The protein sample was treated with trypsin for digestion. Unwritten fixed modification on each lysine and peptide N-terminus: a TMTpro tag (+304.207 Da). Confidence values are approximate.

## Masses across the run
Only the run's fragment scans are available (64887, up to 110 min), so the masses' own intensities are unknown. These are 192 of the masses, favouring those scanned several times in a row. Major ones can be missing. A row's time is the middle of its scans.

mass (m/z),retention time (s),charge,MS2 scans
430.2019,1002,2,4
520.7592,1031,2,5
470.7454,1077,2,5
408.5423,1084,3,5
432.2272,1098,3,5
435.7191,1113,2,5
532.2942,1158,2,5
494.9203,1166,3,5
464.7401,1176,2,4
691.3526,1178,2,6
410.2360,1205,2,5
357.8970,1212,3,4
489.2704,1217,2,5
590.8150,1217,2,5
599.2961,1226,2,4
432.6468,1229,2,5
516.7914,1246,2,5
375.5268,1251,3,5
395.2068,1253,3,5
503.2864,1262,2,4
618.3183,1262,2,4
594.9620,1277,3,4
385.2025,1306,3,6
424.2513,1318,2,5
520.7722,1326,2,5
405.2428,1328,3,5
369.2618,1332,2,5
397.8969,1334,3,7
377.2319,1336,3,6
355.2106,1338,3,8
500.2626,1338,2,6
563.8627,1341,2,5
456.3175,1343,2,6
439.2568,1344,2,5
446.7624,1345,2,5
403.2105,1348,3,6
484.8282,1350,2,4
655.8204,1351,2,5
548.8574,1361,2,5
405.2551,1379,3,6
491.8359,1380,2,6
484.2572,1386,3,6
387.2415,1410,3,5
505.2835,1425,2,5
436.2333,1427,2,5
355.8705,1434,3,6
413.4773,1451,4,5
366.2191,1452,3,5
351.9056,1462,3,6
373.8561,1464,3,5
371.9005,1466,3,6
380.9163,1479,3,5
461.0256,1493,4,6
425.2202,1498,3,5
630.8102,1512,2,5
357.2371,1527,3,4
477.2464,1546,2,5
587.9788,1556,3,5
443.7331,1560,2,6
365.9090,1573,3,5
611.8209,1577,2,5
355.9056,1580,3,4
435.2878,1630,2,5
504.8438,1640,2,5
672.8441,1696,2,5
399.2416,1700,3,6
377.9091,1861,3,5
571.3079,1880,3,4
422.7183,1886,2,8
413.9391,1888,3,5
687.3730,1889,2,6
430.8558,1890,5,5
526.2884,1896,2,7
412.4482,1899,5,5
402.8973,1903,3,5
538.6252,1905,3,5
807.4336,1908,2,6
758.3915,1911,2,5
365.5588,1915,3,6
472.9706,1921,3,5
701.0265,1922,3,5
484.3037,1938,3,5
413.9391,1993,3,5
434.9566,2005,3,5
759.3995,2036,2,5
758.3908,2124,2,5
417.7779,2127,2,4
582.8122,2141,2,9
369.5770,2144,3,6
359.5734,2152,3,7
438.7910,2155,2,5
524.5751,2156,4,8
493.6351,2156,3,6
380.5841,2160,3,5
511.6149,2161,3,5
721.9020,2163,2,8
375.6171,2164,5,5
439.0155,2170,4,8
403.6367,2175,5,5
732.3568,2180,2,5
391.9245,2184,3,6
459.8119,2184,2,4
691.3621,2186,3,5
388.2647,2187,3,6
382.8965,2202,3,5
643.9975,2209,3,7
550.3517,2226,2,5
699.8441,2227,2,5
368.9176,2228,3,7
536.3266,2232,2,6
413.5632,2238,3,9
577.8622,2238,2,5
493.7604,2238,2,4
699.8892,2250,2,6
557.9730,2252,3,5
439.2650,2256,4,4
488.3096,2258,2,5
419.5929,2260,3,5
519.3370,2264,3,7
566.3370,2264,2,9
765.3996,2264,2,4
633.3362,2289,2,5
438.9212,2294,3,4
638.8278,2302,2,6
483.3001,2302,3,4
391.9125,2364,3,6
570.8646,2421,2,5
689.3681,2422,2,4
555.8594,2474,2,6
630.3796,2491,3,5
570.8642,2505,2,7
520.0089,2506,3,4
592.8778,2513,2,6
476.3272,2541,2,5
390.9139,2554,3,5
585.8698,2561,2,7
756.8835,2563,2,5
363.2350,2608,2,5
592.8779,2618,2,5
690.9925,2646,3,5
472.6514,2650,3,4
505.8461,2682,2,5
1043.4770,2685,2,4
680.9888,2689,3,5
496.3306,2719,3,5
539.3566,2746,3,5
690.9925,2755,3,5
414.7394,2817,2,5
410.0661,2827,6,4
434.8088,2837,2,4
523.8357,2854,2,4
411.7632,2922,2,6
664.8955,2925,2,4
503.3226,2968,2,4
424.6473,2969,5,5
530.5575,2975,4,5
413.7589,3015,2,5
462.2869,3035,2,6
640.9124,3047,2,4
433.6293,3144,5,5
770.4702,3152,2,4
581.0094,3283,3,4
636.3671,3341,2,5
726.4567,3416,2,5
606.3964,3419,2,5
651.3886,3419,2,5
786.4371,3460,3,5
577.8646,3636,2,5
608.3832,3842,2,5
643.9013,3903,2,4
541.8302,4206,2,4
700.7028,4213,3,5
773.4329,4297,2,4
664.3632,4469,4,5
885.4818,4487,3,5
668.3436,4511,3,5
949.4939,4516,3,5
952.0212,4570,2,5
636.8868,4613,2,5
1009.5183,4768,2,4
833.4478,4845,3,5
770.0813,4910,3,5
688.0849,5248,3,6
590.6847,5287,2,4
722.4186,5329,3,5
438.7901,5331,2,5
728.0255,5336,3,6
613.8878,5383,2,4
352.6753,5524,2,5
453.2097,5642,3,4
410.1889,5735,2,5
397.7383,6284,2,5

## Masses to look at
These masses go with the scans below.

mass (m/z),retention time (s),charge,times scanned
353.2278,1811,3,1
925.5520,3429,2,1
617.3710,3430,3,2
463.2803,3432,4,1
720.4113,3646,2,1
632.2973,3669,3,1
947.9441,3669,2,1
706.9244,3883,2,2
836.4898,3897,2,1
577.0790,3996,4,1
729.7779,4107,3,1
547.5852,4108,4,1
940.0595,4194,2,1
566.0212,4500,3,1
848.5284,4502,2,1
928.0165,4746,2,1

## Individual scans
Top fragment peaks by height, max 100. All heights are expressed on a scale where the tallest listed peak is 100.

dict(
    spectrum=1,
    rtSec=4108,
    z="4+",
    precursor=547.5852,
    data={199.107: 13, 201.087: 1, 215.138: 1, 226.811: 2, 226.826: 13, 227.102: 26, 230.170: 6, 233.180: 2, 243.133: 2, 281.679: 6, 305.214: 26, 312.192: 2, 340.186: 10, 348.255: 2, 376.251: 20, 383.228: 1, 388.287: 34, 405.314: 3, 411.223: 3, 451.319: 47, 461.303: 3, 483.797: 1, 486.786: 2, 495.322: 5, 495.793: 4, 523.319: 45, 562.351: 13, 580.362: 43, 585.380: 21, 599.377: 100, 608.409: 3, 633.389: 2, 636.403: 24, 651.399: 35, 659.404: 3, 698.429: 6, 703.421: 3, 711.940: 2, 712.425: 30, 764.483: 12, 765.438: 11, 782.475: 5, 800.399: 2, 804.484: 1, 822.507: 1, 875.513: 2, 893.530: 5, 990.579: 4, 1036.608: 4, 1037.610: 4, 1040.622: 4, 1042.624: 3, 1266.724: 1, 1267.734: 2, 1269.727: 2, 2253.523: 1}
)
Annotated peaks:
PE-CO internal: 199.107
AE internal: 201.087
IE-CO internal: 215.138
PE internal: 227.102
IE internal: 243.133
y2-H2O++: 281.679
whole tag: 305.214
PEL internal: 340.186
a1: 348.255
b1: 376.251
PELA internal: 411.223
y1: 451.319
y6-H2O++: 486.786
a2: 495.322
y6++: 495.793
b2: 523.319
y2-H2O: 562.351
y2: 580.362
b5++: 599.377
a3: 608.409
y3-H2O: 633.389
b3: 636.403
y3: 651.399
EKP internal: 659.404
b7-H2O++: 703.421
y7++: 711.940
b7++: 712.425
y4: 764.483
b4: 765.438
b9++: 804.484
FIEK internal: 822.507
y5-H2O: 875.513
y5: 893.530
y6: 990.579
Interpretation: AFIEKPELAEK, probability 0.99

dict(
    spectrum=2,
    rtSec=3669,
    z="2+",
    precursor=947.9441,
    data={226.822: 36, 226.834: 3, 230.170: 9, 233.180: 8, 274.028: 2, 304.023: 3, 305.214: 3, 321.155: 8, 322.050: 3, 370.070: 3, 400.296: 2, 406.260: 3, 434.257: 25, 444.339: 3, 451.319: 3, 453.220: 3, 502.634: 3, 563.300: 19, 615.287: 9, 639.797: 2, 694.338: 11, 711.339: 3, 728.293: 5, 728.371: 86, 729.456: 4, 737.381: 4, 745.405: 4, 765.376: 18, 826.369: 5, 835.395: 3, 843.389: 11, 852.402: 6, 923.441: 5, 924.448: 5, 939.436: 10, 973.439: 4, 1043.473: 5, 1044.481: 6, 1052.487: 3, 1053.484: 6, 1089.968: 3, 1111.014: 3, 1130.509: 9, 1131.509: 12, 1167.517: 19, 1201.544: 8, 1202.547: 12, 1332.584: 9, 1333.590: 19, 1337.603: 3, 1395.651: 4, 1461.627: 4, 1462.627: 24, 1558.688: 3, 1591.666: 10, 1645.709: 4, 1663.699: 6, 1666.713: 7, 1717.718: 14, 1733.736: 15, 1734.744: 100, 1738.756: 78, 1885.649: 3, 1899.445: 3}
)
Annotated peaks:
whole tag: 305.214
y2-NH3: 321.155
a1: 406.260
b1: 434.257
b2: 563.300
y5: 615.287
b3: 694.338
y6-NH3: 711.339
y6: 728.371
a4: 737.381
b4: 765.376
y7-NH3: 826.369
y7: 843.389
b5: 852.402
b6: 923.441
b6 M+1: 924.448
prec-NH3++: 939.436
y9: 1043.473
b7: 1052.487
y10: 1130.509
y10 M+1: 1131.509
b8: 1167.517
y11: 1201.544
y12: 1332.584
b10: 1337.603
y13: 1461.627
Interpretation: EEMASAEDLGGYYR, probability 0.99

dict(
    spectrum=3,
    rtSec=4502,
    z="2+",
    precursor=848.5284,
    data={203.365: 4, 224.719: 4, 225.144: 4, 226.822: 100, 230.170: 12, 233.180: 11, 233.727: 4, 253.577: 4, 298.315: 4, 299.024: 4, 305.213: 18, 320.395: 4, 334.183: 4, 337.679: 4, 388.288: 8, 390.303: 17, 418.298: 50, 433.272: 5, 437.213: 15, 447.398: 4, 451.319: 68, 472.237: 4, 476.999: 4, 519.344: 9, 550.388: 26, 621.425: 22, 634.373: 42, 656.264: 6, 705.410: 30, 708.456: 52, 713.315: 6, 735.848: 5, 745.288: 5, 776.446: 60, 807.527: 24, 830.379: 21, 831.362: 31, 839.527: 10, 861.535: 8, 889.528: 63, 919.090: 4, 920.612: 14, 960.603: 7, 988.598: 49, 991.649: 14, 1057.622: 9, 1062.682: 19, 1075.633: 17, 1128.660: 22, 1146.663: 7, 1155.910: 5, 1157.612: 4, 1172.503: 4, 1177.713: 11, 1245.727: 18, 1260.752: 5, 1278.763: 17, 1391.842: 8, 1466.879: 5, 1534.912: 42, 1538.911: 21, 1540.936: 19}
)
Annotated peaks:
whole tag: 305.213
a1: 390.303
b1: 418.298
y1: 451.319
b2: 519.344
y2: 550.388
y3: 621.425
b3: 634.373
b4: 705.410
y4: 708.456
b5: 776.446
y5: 807.527
prec-H2O++: 839.527
a6: 861.535
b6: 889.528
y6: 920.612
a7: 960.603
b7: 988.598
y7: 991.649
b8-H2O: 1057.622
y8: 1062.682
b8: 1075.633
b9-H2O: 1128.660
b9: 1146.663
y9: 1177.713
b10: 1245.727
y10-H2O: 1260.752
y10: 1278.763
Interpretation: ITDAALVSAVK, probability 0.99

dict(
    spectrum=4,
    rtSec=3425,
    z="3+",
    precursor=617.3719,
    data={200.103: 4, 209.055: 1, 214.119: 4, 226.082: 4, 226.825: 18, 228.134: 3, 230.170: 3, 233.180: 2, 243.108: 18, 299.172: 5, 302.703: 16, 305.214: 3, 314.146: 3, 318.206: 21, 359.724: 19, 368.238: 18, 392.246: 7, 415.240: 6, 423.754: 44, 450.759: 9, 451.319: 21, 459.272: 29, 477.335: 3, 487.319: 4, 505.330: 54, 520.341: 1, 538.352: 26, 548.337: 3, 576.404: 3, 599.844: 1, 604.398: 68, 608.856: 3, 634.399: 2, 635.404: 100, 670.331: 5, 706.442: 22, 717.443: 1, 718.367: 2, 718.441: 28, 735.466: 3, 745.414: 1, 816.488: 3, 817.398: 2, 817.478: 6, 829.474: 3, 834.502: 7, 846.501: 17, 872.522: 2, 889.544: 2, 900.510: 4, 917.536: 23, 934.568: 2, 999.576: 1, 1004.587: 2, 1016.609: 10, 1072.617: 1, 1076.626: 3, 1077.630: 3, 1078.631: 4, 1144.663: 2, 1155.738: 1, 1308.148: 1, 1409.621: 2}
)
Annotated peaks:
QA internal: 200.103
VN internal: 214.119
VQ internal: 228.134
NQ internal: 243.108
QAV internal: 299.172
whole tag: 305.214
NQA internal: 314.146
y3++: 318.206
b1: 392.246
y1: 451.319
a2: 477.335
b2-H2O: 487.319
b2: 505.330
y2-H2O: 520.341
y2: 538.352
a3: 576.404
b3: 604.398
y3: 635.404
y4: 706.442
b4: 718.441
y5-H2O: 816.488
y5-NH3: 817.478
b5-NH3: 829.474
y5: 834.502
b5: 846.501
a6: 889.544
b6-NH3: 900.510
b6: 917.536
b7-NH3: 999.576
b7: 1016.609
b8: 1144.663
Interpretation: SLVNQAVQAPSK, probability 0.99

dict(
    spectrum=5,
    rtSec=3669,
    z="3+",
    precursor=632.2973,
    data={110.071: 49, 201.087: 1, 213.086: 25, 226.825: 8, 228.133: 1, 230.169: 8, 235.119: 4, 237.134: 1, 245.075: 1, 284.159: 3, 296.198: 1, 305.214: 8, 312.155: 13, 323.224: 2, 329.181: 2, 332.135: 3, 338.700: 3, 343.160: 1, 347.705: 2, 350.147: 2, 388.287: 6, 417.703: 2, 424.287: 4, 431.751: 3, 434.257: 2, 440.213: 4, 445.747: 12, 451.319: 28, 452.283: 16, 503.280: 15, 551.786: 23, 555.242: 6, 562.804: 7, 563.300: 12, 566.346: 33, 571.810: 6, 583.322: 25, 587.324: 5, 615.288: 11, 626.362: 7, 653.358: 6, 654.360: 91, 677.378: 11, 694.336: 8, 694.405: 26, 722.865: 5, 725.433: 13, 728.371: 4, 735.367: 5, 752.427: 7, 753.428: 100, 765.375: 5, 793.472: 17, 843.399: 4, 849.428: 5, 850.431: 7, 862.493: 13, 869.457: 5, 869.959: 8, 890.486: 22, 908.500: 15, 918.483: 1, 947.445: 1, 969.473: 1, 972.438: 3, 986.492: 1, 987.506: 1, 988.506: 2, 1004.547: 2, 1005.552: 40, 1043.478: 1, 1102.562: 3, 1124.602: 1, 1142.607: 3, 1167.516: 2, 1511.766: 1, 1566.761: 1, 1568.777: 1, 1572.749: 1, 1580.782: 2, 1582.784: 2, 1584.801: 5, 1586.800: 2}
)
The same neutral mass as scan 2, in a different charge state and at about the same time. Recurring here: scan 2's b2, b3, b4, b8, y5, y6, y7 and y9.
Annotated peaks:
whole tag: 305.214
b1: 434.257
b2: 563.300
y5: 615.288
b3: 694.336
y6: 728.371
b4: 765.375
y7: 843.399
y8: 972.438
y9: 1043.478
b8: 1167.516
Interpretation: EEMASAEDLGGYYR, probability 0.90
Probable second peptide in the scan: FMAVHPDVQDK (3+, m/z 632.35): y1 451.319, y2 566.346, b2 583.322, b3 654.360, y3 694.405, b4 753.428, y4 793.472, b5 890.486, y5 908.500, y6 1005.552, b7 1102.562, y7 1142.607

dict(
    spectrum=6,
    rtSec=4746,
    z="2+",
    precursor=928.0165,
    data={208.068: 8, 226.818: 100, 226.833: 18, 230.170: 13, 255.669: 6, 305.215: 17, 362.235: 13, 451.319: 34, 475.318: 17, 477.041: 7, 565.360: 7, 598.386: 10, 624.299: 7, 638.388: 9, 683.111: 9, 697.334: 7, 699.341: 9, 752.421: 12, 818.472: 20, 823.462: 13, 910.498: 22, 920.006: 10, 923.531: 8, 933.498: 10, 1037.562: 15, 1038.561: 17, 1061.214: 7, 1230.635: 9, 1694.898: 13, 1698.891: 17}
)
Annotated peaks:
whole tag: 305.215
b1: 362.235
y1: 451.319
b2: 475.318
y2: 598.386
b3: 638.388
b4: 752.421
y4: 818.472
b5: 823.462
y5: 933.498
b7: 1037.562
b7 M+1: 1038.561
Interpretation: GIYNAVDGYFK, probability 0.99

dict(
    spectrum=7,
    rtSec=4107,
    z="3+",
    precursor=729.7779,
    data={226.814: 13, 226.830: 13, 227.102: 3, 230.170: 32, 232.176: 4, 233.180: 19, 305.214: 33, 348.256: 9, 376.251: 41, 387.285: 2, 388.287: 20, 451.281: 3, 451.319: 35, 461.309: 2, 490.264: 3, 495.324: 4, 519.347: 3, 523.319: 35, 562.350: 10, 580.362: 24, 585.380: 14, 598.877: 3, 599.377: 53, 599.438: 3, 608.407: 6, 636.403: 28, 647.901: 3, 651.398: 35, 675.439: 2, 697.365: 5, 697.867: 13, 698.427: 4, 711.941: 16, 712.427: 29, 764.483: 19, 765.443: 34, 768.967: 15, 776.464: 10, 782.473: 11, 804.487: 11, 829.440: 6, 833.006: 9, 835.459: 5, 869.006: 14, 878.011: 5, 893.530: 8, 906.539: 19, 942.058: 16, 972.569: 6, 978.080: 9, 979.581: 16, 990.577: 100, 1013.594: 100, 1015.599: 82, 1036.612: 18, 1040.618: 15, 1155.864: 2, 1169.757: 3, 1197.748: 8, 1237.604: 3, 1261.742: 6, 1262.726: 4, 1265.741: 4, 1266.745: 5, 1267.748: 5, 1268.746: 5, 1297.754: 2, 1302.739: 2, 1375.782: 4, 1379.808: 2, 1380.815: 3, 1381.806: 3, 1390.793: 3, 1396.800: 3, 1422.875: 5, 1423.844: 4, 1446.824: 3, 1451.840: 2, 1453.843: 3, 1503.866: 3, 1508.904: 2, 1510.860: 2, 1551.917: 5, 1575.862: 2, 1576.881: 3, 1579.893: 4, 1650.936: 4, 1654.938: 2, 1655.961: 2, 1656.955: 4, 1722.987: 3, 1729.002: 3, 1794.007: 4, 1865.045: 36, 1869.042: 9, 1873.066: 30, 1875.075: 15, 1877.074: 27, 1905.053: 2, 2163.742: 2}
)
The same neutral mass as scan 1, at another charge and at about the same time. Shared peaks include that scan's b9++, y1, y2, y3, y4, y5, y6 and y7++.
Annotated peaks:
PE internal: 227.102
whole tag: 305.214
a1: 348.256
b1: 376.251
y1: 451.319
a2: 495.324
b2: 523.319
y2-H2O: 562.350
y2: 580.362
b5++: 599.377
a3: 608.407
b3: 636.403
b6++: 647.901
y3: 651.398
IEK internal: 675.439
y7++: 711.941
b7++: 712.427
y4: 764.483
b4: 765.443
b8++: 768.967
y8++: 776.464
b9++: 804.487
y9++: 833.006
b10++: 869.006
y5: 893.530
y10++: 906.539
y6-H2O: 972.569
y6: 990.577
a5: 1169.757
b5: 1197.748
y7: 1422.875
b7: 1423.844
y8: 1551.917
Interpretation: AFIEKPELAEK, probability 0.99

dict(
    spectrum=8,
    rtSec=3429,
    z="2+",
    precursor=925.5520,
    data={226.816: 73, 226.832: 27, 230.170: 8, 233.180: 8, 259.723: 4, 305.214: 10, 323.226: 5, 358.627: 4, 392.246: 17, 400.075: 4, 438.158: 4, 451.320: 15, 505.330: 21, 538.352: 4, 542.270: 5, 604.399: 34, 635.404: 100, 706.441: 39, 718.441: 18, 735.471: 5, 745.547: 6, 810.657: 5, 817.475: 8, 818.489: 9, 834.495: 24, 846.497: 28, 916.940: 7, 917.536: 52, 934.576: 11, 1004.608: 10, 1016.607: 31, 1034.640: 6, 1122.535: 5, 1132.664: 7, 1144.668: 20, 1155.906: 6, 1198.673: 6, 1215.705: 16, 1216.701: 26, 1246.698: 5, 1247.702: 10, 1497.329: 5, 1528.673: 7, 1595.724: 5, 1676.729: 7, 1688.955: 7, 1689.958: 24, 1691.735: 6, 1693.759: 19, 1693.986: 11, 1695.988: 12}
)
The same neutral mass as scan 4, in a different charge state and at about the same time. Recurring here: scan 4's b6, b7, b8, y1, y2, y3, y4 and y5.
Annotated peaks:
whole tag: 305.214
b1: 392.246
y1: 451.320
b2: 505.330
y2: 538.352
b3: 604.399
y3: 635.404
y4: 706.441
b4: 718.441
y5-NH3: 817.475
y5: 834.495
b5: 846.497
b6: 917.536
y7: 1004.608
b7: 1016.607
y8: 1132.664
b8: 1144.668
b9-NH3: 1198.673
b9: 1215.705
y9: 1246.698
Interpretation: SLVNQAVQAPSK, probability 0.99

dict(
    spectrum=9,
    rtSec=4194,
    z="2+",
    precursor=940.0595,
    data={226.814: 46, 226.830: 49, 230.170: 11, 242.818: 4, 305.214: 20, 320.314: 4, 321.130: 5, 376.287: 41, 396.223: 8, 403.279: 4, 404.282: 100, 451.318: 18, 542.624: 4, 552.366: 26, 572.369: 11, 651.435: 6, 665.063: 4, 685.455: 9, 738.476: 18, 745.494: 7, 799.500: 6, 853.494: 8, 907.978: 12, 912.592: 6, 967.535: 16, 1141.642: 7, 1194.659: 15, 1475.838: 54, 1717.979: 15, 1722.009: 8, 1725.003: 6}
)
Annotated peaks:
whole tag: 305.214
a1: 376.287
PAIN internal: 396.223
b1: 404.282
y1: 451.318
y2: 552.366
b3: 572.369
y3: 651.435
b4: 685.455
b5: 799.500
y5: 853.494
b6: 912.592
y6: 967.535
b8: 1141.642
y8: 1194.659
y11: 1475.838
Interpretation: VPAININDSVTK, probability 0.99

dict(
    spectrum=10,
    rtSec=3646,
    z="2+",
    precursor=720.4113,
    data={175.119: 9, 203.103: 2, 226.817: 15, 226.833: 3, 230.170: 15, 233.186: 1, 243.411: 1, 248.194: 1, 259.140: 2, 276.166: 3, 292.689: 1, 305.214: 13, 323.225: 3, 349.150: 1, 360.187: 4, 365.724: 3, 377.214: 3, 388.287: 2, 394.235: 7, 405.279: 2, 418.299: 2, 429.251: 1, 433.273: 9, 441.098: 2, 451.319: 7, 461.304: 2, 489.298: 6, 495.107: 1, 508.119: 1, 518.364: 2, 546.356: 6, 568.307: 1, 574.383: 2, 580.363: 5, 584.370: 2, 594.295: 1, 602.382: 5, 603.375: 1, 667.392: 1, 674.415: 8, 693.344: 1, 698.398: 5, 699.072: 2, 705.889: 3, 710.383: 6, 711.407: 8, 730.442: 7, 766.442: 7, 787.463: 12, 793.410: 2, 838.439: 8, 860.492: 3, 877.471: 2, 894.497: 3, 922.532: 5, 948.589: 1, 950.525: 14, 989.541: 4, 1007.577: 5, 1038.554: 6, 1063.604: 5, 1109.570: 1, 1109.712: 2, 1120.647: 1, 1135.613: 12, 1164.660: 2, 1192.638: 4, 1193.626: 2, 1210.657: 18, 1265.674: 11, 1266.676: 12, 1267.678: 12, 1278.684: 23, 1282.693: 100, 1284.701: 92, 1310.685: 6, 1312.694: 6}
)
Annotated peaks:
y1: 175.119
y2-NH3: 259.140
y2: 276.166
whole tag: 305.214
y3-NH3: 360.187
y3: 377.214
a2: 461.304
b2: 489.298
a3: 574.383
b3-H2O: 584.370
b3: 602.382
y6: 710.383
prec-H2O++: 711.407
b4: 730.442
b5: 787.463
y7: 838.439
a6: 922.532
b6: 950.525
y9: 1038.554
b7: 1063.604
b8: 1164.660
Interpretation: PSLQGYITTR, probability 0.99

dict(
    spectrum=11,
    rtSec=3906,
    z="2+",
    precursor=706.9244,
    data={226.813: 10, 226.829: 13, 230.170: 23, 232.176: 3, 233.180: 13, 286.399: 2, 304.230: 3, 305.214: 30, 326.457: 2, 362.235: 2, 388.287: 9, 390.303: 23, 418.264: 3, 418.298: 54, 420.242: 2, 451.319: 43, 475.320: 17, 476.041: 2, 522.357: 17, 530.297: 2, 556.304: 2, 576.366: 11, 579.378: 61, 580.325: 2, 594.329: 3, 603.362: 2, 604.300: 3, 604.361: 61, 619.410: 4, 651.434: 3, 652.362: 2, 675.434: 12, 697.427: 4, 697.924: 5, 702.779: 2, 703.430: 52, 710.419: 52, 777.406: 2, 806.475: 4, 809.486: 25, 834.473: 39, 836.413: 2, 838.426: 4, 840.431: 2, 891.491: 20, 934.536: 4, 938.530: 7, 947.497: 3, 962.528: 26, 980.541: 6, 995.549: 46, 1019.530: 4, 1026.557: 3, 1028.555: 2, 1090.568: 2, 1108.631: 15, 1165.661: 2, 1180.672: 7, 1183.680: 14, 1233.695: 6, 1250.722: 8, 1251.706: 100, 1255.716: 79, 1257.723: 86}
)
Annotated peaks:
whole tag: 305.214
a1: 390.303
b1: 418.298
y1: 451.319
b2: 475.320
y2: 522.357
a3: 576.366
y3: 579.378
b3: 604.361
a4: 675.434
prec-H2O++: 697.924
b4: 703.430
y4: 710.419
a5: 806.475
y5: 809.486
b5: 834.473
b6: 891.491
a7: 934.536
y6: 938.530
b7: 962.528
y7: 995.549
Interpretation: LGEVMGAK, probability 0.99

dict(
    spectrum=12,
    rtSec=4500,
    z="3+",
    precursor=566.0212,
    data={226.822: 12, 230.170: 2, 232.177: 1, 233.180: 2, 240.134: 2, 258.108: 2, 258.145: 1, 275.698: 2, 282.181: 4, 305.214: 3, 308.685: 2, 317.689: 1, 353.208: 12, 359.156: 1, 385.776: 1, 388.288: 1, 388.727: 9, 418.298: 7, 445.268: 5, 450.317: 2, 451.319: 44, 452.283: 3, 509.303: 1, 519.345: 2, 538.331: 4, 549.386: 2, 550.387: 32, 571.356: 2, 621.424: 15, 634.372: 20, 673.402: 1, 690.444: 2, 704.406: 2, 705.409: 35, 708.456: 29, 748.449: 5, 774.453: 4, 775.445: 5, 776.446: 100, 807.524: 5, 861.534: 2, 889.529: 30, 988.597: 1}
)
Same neutral mass as scan 3, at another charge and at about the same time. Shared peaks include that scan's b5, b6, b7, y1, y2, y3, y4 and y5.
Annotated peaks:
VSA-H2O internal: 240.134
DAA internal: 258.108
VSA internal: 258.145
y2++: 275.698
whole tag: 305.214
TDAA internal: 359.156
b1: 418.298
y1: 451.319
b2: 519.345
y2: 550.387
y3: 621.424
b3: 634.372
y4-H2O: 690.444
b4: 705.409
y4: 708.456
a5: 748.449
b5: 776.446
y5: 807.524
a6: 861.534
b6: 889.529
b7: 988.597
Interpretation: ITDAALVSAVK, probability 0.99

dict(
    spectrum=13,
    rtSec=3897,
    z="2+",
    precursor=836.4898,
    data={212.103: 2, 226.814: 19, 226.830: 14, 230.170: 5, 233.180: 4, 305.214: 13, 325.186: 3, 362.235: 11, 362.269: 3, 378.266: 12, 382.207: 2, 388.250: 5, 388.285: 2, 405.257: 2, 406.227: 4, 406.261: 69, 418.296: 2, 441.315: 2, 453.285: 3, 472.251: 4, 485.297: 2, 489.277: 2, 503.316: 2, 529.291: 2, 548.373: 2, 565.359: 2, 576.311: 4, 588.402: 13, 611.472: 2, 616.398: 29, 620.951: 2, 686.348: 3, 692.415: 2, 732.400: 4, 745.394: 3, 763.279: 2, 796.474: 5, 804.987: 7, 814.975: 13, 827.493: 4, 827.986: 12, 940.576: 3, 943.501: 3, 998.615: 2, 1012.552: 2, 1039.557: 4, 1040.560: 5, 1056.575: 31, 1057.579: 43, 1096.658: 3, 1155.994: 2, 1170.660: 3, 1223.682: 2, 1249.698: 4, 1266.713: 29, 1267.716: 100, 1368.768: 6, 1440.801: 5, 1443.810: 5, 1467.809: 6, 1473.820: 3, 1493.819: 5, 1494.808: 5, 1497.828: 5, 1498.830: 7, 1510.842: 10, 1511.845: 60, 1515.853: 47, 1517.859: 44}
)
Annotated peaks:
whole tag: 305.214
IPN internal: 325.186
a1: 378.266
PNLG internal: 382.207
b1: 406.261
y4-NH3: 472.251
y4: 489.277
b2: 503.316
y5: 576.311
a3: 588.402
b3: 616.398
y7: 732.400
b5: 827.493
b6: 940.576
y10-NH3: 1039.557
y10-NH3 M+1: 1040.560
y10: 1056.575
b8: 1096.658
y12-NH3: 1249.698
y12: 1266.713
Interpretation: TPIPNLGVSNTVR, probability 0.99

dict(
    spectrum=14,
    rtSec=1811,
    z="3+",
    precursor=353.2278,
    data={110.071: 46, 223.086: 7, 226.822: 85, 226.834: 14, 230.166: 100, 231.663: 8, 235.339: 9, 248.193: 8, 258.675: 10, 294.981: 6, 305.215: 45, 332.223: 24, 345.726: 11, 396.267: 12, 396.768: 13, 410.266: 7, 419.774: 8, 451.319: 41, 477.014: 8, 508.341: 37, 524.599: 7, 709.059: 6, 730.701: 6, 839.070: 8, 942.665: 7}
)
Annotated peaks: none made
Interpretation: unassigned

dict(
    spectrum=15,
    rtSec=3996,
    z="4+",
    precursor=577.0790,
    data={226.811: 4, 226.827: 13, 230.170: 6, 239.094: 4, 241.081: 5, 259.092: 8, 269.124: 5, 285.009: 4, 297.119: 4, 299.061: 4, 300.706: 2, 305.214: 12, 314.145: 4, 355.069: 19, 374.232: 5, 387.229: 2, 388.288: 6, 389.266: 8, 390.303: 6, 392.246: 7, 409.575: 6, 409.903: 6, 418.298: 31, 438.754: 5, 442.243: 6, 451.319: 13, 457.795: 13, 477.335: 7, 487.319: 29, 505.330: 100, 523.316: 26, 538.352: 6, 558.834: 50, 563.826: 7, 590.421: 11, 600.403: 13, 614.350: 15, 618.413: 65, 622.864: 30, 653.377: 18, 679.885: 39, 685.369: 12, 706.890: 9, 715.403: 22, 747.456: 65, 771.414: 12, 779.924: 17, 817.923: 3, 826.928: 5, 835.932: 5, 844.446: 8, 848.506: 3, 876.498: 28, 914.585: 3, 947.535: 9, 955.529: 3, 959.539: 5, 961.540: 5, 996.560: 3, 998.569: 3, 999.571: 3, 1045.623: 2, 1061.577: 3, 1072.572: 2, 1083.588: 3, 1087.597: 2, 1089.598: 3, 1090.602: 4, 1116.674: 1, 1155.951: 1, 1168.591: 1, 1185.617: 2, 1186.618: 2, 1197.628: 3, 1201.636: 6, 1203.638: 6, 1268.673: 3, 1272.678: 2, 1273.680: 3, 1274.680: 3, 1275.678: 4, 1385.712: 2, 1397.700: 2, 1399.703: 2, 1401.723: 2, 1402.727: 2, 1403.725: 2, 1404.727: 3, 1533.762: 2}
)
Annotated peaks:
EE-H2O internal: 241.081
EE internal: 259.092
whole tag: 305.214
ANQ internal: 314.145
y4++: 389.266
a1: 390.303
b1: 418.298
y1: 451.319
y5++: 457.795
a2: 477.335
b2-H2O: 487.319
b2: 505.330
y6++: 523.316
y7++: 558.834
a3: 590.421
b3-H2O: 600.403
y8-NH3++: 614.350
b3: 618.413
y8++: 622.864
y9++: 679.885
y10-NH3++: 706.890
y10++: 715.403
b4: 747.456
y11-NH3++: 771.414
y11++: 779.924
y12-NH3++: 835.932
y12++: 844.446
a5: 848.506
b5: 876.498
y5: 914.585
b6: 947.535
y6: 1045.623
b7: 1061.577
Interpretation: LSLEEANQAMHGLRK, probability 0.99

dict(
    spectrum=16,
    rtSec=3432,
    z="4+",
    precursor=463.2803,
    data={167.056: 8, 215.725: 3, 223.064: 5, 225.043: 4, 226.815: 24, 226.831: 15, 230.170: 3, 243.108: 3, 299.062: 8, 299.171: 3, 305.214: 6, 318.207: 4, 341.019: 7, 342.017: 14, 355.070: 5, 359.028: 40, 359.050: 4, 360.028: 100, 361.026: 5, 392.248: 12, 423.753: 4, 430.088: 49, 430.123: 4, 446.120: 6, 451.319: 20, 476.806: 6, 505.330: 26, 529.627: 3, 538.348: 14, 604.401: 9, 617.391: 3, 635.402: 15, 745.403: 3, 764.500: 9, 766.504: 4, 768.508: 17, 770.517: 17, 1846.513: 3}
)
The same neutral mass as scan 4, in a different charge state and at about the same time. The peaks in common include that scan's b1, b2, b3, y1, y2, y3 and y3++.
Annotated peaks:
QAV internal: 299.171
whole tag: 305.214
y3++: 318.207
b1: 392.248
y1: 451.319
b2: 505.330
y2: 538.348
b3: 604.401
y3-H2O: 617.391
y3: 635.402
Interpretation: SLVNQAVQAPSK, probability 0.99

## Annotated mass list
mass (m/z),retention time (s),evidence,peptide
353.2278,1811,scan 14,unknown
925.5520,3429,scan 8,SLVNQAVQAPSK
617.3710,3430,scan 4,SLVNQAVQAPSK
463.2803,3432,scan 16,SLVNQAVQAPSK
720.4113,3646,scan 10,PSLQGYITTR
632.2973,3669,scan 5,EEMASAEDLGGYYR
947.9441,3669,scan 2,EEMASAEDLGGYYR
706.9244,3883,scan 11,LGEVMGAK
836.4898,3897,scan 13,TPIPNLGVSNTVR
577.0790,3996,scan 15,LSLEEANQAMHGLRK
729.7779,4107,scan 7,AFIEKPELAEK
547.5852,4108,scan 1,AFIEKPELAEK
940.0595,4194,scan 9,VPAININDSVTK
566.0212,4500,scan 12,ITDAALVSAVK
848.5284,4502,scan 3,ITDAALVSAVK
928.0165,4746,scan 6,GIYNAVDGYFK